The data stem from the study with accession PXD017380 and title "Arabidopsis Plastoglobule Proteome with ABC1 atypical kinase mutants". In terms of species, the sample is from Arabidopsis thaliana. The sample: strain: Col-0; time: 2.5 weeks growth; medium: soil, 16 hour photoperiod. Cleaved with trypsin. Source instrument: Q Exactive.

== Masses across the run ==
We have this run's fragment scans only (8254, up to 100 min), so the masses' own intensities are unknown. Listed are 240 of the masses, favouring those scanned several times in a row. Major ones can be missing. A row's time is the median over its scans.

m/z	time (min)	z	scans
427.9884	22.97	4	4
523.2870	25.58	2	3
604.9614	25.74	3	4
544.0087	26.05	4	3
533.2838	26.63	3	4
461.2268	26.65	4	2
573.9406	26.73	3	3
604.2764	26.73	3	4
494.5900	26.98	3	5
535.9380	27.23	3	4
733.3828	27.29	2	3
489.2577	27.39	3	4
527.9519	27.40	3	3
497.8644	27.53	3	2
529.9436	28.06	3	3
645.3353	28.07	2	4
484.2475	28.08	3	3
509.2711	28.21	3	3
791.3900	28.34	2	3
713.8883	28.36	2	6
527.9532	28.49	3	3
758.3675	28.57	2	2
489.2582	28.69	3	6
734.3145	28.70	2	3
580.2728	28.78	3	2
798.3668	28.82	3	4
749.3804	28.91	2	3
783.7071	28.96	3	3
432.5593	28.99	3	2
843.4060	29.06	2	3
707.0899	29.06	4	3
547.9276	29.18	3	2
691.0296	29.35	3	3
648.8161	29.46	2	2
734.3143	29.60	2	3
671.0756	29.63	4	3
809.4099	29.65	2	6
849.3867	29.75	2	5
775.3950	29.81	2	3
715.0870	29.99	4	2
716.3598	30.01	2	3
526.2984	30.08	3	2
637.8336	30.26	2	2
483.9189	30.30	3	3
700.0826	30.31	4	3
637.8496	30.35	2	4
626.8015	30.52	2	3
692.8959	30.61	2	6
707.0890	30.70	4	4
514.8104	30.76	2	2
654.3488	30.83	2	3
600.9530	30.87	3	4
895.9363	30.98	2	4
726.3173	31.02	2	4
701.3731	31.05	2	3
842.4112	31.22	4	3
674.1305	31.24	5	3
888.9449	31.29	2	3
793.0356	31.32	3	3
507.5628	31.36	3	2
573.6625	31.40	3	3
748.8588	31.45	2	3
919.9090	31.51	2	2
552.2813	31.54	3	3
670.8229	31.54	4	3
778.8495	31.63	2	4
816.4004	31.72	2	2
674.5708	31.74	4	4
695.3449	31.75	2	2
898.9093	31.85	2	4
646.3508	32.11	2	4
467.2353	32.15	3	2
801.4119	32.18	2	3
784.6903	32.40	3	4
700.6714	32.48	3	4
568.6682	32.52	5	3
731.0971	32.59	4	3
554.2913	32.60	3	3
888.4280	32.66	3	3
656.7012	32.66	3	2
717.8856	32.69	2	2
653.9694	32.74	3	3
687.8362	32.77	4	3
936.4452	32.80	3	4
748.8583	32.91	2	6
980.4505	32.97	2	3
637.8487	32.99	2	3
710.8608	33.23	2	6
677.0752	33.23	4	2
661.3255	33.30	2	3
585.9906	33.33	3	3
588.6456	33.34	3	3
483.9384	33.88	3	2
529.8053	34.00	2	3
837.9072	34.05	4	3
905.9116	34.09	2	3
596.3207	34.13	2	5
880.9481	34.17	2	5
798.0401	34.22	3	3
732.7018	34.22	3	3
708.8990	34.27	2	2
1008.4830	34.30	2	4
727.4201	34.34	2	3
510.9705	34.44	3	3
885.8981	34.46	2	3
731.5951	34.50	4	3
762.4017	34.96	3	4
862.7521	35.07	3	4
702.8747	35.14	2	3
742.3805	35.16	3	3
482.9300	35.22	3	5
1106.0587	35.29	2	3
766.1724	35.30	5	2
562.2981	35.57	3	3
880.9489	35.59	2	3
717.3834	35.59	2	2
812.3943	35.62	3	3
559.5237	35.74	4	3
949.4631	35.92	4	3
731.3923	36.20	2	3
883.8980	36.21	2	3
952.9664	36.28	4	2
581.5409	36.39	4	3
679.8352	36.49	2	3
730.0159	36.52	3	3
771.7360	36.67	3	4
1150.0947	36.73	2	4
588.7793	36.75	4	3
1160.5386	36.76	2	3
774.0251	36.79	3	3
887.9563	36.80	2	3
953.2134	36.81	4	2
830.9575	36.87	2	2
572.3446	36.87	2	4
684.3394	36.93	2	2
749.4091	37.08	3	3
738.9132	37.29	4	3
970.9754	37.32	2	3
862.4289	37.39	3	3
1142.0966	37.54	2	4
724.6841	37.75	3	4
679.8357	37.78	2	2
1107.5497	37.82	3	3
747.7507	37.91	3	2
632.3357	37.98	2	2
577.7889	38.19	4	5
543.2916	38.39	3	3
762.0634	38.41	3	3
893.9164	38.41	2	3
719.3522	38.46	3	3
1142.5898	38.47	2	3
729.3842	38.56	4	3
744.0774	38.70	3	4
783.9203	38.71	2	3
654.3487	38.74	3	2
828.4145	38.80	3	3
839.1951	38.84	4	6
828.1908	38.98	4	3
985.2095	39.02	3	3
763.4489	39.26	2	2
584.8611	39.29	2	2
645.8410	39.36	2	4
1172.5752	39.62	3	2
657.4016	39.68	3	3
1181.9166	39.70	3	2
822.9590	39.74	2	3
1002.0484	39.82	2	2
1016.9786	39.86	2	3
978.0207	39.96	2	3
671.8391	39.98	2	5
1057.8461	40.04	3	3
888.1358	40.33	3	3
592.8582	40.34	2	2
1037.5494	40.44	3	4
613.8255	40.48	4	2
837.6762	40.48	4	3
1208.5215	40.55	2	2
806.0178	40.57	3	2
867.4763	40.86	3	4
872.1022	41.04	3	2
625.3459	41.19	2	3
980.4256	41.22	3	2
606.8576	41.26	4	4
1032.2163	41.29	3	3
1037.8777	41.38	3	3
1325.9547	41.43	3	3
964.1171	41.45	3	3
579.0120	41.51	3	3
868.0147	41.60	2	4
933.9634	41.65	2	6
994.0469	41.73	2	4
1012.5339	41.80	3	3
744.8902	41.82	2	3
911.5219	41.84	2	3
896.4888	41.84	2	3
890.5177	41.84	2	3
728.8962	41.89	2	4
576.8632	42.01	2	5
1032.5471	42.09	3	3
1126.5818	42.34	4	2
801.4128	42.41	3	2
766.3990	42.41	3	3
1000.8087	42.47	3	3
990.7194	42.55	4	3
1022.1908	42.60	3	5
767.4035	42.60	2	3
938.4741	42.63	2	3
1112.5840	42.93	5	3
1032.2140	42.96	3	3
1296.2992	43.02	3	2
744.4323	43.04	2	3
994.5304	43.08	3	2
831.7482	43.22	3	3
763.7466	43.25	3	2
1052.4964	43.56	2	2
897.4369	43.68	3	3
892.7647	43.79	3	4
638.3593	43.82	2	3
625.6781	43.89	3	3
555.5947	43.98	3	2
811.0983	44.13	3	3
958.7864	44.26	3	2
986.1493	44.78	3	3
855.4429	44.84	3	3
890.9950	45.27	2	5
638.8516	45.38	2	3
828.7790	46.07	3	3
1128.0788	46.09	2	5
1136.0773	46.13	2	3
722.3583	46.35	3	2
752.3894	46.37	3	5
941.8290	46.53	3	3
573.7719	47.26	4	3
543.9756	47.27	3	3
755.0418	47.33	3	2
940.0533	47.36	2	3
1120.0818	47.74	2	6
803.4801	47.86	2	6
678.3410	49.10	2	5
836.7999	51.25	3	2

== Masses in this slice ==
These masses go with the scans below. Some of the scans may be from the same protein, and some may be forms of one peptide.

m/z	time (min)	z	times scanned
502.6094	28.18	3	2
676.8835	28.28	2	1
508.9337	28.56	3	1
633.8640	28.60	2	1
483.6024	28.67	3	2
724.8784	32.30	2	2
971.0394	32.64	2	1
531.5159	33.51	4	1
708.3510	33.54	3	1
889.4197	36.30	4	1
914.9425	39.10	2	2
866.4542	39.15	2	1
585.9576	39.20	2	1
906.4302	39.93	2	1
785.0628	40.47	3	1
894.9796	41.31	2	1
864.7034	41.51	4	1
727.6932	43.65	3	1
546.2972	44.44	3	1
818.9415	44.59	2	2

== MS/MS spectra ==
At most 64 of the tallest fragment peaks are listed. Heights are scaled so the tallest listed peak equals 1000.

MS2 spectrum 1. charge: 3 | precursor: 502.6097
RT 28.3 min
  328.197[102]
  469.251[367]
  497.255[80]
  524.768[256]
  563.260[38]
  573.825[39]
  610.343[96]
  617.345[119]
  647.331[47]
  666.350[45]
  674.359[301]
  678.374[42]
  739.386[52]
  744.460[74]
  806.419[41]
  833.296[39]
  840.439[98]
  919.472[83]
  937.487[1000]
Explained peaks: 497.26 y3 | 610.34 y4 | 739.39 y5 | 840.44 y6 | 937.49 y7 | 469.25 y7 2+ | 647.33 y10 2+ | 666.35 b11 2+ | 919.47 y7-H2O | 524.77 y8-NH3 2+
What it could be:
* VLDIQPTEIH(cam)QR [moderate, 70%]

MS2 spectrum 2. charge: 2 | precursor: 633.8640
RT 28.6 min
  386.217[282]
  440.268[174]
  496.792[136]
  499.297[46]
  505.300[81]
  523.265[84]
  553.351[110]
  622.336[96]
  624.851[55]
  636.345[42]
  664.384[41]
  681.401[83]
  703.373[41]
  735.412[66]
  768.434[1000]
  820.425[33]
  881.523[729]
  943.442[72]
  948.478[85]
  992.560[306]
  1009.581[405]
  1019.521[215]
Explained peaks: 440.27 y4 | 553.35 y5 | 681.40 y6 | 768.43 y7 | 881.52 y8 | 1009.58 y9 | 505.30 y9 2+ | 499.30 b5 | 664.38 y6-NH3 | 992.56 y9-NH3 | 496.79 y9-NH3 2+ | 624.85 prec-H2O 2+
What it could be:
* SGIQISQLGHVK [very strong, 99%]

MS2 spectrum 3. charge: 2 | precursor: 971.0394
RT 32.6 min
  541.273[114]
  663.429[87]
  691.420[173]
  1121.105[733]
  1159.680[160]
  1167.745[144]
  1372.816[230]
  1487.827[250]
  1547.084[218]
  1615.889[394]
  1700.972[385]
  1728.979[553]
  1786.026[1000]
Explained peaks: 541.27 y5 | 691.42 b7 | 1159.68 b12 | 1487.83 b15 | 1615.89 b16 | 1728.98 b17 | 1786.03 b18 | 663.43 a7 | 1700.97 a17
What it could be:
* AGRPIPVPNSGIQISQLGH [strong, 90%]

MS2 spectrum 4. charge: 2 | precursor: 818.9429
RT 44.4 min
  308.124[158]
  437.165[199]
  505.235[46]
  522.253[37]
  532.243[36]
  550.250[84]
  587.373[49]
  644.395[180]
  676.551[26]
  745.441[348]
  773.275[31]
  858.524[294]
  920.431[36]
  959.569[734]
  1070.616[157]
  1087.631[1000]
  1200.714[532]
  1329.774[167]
Explained peaks: 587.37 y4 | 644.40 y5 | 745.44 y6 | 858.52 y7 | 959.57 y8 | 1087.63 y9 | 1200.71 y10 | 1329.77 y11 | 308.12 b3 | 437.17 b4 | 550.25 b5 | 1070.62 y9-NH3 | 532.24 b5-H2O
What it could be:
* SGYELQTLTGWLLR [very strong, 99%]

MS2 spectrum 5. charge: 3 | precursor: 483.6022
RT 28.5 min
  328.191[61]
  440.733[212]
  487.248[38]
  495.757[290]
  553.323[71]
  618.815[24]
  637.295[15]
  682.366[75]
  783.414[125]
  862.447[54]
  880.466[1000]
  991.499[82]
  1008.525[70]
Explained peaks: 553.32 y4 | 682.37 y5 | 783.41 y6 | 880.47 y7 | 440.73 y7 2+ | 1008.53 y8 | 328.19 b3 | 991.50 y8-NH3 | 495.76 y8-H2O 2+
What it could be:
* VLDIQPTEIHQR [very strong, 99%]

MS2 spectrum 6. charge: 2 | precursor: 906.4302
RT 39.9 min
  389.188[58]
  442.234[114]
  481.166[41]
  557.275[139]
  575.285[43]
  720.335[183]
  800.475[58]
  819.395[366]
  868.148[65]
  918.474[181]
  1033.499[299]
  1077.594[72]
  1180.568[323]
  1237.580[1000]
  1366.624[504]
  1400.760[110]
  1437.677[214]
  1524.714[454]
Explained peaks: 442.23 y4 | 557.28 y5 | 720.34 y6 | 819.40 y7 | 918.47 y8 | 1033.50 y9 | 1180.57 y10 | 1237.58 y11 | 1366.62 y12 | 1437.68 y13 | 1524.71 y14
What it could be:
* SSLSAEGFDVVYDIN(-nh3)GR [moderate, 70%]

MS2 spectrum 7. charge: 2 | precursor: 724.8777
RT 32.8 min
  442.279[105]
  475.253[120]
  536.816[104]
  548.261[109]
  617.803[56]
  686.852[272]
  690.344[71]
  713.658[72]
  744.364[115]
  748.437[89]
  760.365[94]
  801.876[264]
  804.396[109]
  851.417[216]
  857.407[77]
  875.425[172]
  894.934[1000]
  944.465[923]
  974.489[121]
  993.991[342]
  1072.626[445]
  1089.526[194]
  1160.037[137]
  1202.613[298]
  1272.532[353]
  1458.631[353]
Explained peaks: 690.34 y6 | 804.40 y7 | 875.43 y8 | 974.49 y9 | 1089.53 y10 | 1202.61 y11 | 475.25 b4 | 857.41 y8-H2O
What it could be:
* FVIDVANTM(ox)KPTP [very strong, 99%]

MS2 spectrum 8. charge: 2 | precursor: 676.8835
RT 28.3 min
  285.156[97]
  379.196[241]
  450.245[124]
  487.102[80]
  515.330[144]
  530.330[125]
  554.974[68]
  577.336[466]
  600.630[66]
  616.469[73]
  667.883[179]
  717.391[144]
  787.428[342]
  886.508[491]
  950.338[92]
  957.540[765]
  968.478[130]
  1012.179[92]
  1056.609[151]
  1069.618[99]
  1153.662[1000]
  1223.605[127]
Explained peaks: 530.33 y5 | 787.43 y7 | 886.51 y8 | 957.54 y9 | 1056.61 y10 | 1153.66 y11 | 577.34 y11 2+ | 379.20 b4-NH3 | 667.88 prec-H2O 2+ | 285.16 int NGL
What it could be:
* QAPVAVQENGLVK [very strong, 99%]

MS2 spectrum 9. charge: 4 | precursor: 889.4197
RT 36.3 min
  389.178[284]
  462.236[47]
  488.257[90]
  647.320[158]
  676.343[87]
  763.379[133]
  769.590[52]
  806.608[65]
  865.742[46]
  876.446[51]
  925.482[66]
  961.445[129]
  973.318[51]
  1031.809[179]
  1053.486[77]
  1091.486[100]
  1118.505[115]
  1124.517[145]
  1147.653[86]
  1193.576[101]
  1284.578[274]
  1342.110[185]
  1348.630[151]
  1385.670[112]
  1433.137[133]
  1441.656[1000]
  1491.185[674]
Explained peaks: 1284.58 y21 2+ | 961.45 y25 3+ | 1491.19 y26 2+ | 389.18 b4 | 1441.66 b14 | 1433.14 y25-NH3 2+
What it could be:
* GMLSQGVAVGSFFC(cam)C(cam)TYDLSSERTVPDIGC(cam)LK [weak, 60%]

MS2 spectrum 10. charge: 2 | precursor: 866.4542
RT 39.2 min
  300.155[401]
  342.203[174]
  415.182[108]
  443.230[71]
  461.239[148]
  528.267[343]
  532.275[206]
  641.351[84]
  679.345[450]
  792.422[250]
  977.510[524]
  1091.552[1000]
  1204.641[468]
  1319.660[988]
Explained peaks: 461.24 y4 | 532.28 y5 | 679.35 y6 | 792.42 y7 | 977.51 y9 | 1091.55 y10 | 1204.64 y11 | 1319.66 y12 | 300.16 b3 | 528.27 b5 | 641.35 b6 | 443.23 y4-H2O | 342.20 int DLL
What it could be:
* ADLLDINGQIFAEQGK [very strong, 99%]

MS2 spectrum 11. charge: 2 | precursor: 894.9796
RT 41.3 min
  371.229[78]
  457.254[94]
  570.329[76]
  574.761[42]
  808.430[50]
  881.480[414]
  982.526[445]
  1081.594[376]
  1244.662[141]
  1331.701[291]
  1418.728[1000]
Explained peaks: 570.33 y4 | 881.48 y7 | 982.53 y8 | 1081.59 y9 | 1244.66 y10 | 1331.70 y11 | 1418.73 y12 | 371.23 b4
What it could be:
* SALVSSYVTPVDLFYK [strong, 90%]

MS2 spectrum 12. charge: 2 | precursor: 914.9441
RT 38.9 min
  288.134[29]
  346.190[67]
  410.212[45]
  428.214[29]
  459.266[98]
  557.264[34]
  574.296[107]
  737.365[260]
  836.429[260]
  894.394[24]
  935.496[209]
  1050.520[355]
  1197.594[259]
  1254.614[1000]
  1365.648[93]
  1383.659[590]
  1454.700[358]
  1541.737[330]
Explained peaks: 459.27 y4 | 574.30 y5 | 737.37 y6 | 836.43 y7 | 935.50 y8 | 1050.52 y9 | 1197.59 y10 | 1254.61 y11 | 1383.66 y12 | 1454.70 y13 | 1541.74 y14 | 894.39 b9 | 1365.65 y12-H2O | 428.21 b5-H2O | 557.26 b6-H2O
What it could be:
* SSLSAEGFDVVYDINGR [very strong, 99%]

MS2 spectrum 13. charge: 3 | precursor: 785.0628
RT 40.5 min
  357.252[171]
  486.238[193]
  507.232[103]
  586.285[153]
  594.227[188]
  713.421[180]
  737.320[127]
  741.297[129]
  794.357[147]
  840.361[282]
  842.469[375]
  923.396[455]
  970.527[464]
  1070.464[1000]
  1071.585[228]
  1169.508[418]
Explained peaks: 357.25 y3 | 713.42 y6 | 842.47 y7 | 970.53 y8 | 1071.59 y9 | 737.32 b6 | 794.36 b7 | 923.40 b8 | 1070.46 b9 | 1169.51 b10 | 594.23 int PM(ox)YGE | 741.30 int PM(ox)YGEF
What it could be:
* TLDPM(ox)YGEFVLTQENIEIPK [moderate, 75%]
* TLDP(ox)MYGEFVLTQENIEIPK [very weak, 10%]
Same sequence; the site is what is uncertain.

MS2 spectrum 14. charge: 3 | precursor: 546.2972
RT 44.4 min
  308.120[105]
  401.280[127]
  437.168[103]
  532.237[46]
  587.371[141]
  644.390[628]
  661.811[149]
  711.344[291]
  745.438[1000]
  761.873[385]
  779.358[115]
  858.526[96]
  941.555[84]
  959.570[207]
Same neutral mass as scan 4, in a different charge state and at about the same time. Recurring here: scan 4's b4, y4, y5, y6, y7 and y8.
Explained peaks: 587.37 y4 | 644.39 y5 | 745.44 y6 | 858.53 y7 | 959.57 y8 | 437.17 b4 | 779.36 b7 | 941.56 y8-H2O | 532.24 b5-H2O
What it could be:
* SGYELQTLTGWLLR [very strong, 99%]

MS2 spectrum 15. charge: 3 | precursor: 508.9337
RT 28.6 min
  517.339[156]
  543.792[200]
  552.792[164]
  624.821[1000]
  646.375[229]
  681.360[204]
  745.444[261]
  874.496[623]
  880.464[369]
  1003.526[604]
Explained peaks: 646.38 y5 | 745.44 y6 | 1003.53 y8 | 552.79 y9 2+ | 624.82 y11 2+ | 681.36 y12 2+ | 543.79 y9-H2O 2+
What it could be:
* YIGSTEEVEKLEK [very strong, 99%]

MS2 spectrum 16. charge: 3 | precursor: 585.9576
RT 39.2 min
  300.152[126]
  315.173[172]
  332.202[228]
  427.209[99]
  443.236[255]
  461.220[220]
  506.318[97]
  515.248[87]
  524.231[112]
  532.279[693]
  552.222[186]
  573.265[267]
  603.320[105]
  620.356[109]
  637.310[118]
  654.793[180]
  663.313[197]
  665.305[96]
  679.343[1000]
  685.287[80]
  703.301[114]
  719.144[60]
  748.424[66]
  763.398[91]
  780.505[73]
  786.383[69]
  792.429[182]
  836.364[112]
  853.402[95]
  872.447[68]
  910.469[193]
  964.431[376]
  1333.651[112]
Explained peaks: 532.28 y5 | 679.34 y6 | 792.43 y7 | 300.15 b3 | 552.22 b5 | 665.31 b6 | 836.36 b8 | 964.43 b9 | 515.25 y5-NH3 | 663.31 y12-H2O 2+ | 524.23 a5 | 637.31 a6
What it could be:
* ADLLDINGQIFAEQGK plus an aluminium ion in place of three protons (+23.958 Da), site not determined [weak, 40%]

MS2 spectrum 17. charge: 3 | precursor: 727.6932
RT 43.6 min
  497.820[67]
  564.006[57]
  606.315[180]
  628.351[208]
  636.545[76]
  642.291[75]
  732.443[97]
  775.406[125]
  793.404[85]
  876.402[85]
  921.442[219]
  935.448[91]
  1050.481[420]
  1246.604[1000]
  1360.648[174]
Explained peaks: 606.32 y4 | 921.44 y6 | 1050.48 y7 | 1246.60 y9 | 1360.65 y10
What it could be:
* IYGPLNYNPVEEWFFHR [strong, 90%]

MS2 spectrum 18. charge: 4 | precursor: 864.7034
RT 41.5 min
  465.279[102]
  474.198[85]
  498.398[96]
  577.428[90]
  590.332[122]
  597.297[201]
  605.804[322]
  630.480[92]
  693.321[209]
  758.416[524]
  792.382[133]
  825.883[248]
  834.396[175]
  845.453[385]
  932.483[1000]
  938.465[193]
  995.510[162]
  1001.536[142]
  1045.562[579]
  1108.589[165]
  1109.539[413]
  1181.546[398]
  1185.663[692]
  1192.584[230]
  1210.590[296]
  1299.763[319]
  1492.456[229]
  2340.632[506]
Explained peaks: -
What it could be: no confident match

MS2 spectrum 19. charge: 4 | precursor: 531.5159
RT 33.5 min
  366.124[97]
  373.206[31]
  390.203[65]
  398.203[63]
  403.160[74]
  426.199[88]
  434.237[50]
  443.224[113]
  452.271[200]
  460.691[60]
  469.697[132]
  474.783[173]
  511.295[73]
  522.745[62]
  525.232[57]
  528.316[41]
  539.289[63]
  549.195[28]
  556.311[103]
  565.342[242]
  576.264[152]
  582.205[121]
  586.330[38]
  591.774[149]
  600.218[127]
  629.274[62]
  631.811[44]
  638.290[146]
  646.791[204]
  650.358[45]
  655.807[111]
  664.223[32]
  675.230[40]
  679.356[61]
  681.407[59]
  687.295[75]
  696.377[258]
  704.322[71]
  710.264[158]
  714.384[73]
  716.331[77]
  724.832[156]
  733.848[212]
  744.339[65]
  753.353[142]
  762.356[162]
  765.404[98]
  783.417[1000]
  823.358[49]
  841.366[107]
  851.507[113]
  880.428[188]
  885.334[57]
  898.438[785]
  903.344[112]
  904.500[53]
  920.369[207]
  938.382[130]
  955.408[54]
Explained peaks: 390.20 y3 | 600.22 y5 | 841.37 y7 | 955.41 y8 | 591.77 y11 2+ | 655.81 y12 2+ | 733.85 y14 2+ | 443.22 b5 | 556.31 b6 | 714.38 b8 | 582.21 y5-H2O | 710.26 y6-H2O | 823.36 y7-H2O | 938.38 y8-NH3 | 469.70 y8-NH3 2+ | 646.79 y12-H2O 2+ | 724.83 y14-H2O 2+ | 426.20 b5-NH3 | 539.29 b6-NH3 | 696.38 b8-H2O | 528.32 a6
What it could be:
* AGISNLTGVQGAVNIQGEDQK with an aluminium ion in place of three protons (+23.958 Da) (unlocalised) [strong, 90%]

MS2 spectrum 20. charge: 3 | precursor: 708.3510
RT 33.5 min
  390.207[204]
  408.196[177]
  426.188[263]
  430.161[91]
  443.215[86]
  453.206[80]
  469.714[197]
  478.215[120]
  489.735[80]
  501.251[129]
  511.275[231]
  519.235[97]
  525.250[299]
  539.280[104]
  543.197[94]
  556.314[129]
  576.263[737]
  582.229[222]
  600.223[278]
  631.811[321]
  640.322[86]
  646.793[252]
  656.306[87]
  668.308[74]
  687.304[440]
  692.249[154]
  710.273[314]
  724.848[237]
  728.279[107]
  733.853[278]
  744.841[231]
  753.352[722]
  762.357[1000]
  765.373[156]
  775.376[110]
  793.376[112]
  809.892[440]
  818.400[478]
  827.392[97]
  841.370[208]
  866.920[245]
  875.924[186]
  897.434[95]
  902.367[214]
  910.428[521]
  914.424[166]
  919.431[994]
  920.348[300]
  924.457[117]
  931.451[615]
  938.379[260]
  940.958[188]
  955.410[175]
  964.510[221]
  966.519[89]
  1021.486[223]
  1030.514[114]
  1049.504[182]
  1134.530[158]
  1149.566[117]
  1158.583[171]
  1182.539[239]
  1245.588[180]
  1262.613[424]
Explained peaks: 390.21 y3 | 543.20 y4 | 600.22 y5 | 728.28 y6 | 841.37 y7 | 955.41 y8 | 478.22 y8 2+ | 1182.54 y11 | 733.85 y14 2+ | 556.31 b6 | 710.27 y6-H2O | 938.38 y8-NH3 | 519.24 y9-NH3 2+ | 646.79 y12-H2O 2+ | 724.85 y14-H2O 2+ | 775.38 y15-H2O 2+ | 539.28 b6-NH3 | 640.32 b7-NH3
What it could be:
* AGISNLTGVQGAVNIQGEDQK and an aluminium ion in place of three protons (+23.958 Da), position not fixed by the fragments [weak, 40%]

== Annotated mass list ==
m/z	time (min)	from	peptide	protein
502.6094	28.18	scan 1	VLDIQPTEIH(cam)QR (uncertain)	CFBP1, if the peptide is right
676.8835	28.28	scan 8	QAPVAVQENGLVK	At5g58330
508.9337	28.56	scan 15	YIGSTEEVEKLEK	CFBP1
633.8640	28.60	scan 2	SGIQISQLGHVK	CSP41B
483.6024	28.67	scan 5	VLDIQPTEIHQR	CFBP1
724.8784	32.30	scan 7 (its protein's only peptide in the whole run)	FVIDVANTM(ox)KPTP	CAD7 (rests on one peptide)
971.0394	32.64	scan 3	AGRPIPVPNSGIQISQLGH	CSP41B
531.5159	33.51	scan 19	AGISNLTGVQGAVNIQGEDQK and an aluminium ion in place of three protons (+23.958 Da), position not fixed by the fragments	CFBP1
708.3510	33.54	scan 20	AGISNLTGVQGAVNIQGEDQK + an aluminium ion in place of three protons (+23.958 Da) (site open) (only a guess)	CFBP1, if the peptide is right
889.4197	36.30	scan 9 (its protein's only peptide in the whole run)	GMLSQGVAVGSFFC(cam)C(cam)TYDLSSERTVPDIGC(cam)LK (uncertain)	AT3g04350/T6K12_3 (Q9M8Z1), if the peptide is right (rests on one peptide)
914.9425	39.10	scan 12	SSLSAEGFDVVYDINGR	CSP41B
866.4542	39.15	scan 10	ADLLDINGQIFAEQGK	At5g58330
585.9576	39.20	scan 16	ADLLDINGQIFAEQGK plus an aluminium ion in place of three protons (+23.958 Da), site not determined (only a guess)	At5g58330, if the peptide is right
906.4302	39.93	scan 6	SSLSAEGFDVVYDIN(-nh3)GR (uncertain)	CSP41B, if the peptide is right
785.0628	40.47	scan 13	TLDPM(ox)YGEFVLTQENIEIPK (site uncertain)	CFBP1
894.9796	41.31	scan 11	SALVSSYVTPVDLFYK	SOX
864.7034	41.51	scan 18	unlabelled	-
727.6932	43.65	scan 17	IYGPLNYNPVEEWFFHR	CSP41B
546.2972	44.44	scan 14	SGYELQTLTGWLLR	CFBP1
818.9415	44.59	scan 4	SGYELQTLTGWLLR	CFBP1

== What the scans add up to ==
- Scans 2, 3, 12 and 17: 4 peptides of Chloroplast stem-loop binding protein of 41 kDa b, chloroplastic (CSP41B, Q9SA52). These scans cover residues 124-140, 212-228 and 231-251 of its 378 residues. Scan 6 may belong here too.
- Scans 4, 5, 13, 14, 15 and 19: 5 peptides of Fructose-1,6-bisphosphatase 1, chloroplastic (CFBP1, P25851). These scans cover residues 76-89, 121-141, 270-289, 387-398 and 402-414 of its 417 residues. Scans 1 and 20 may belong here too.
- Scans 8 and 10: 2 peptides of Malate dehydrogenase [NADP], chloroplastic (At5g58330, Q8H1E2). These scans cover residues 60-72 and 194-209 of its 443 residues. Scan 16 may belong here too.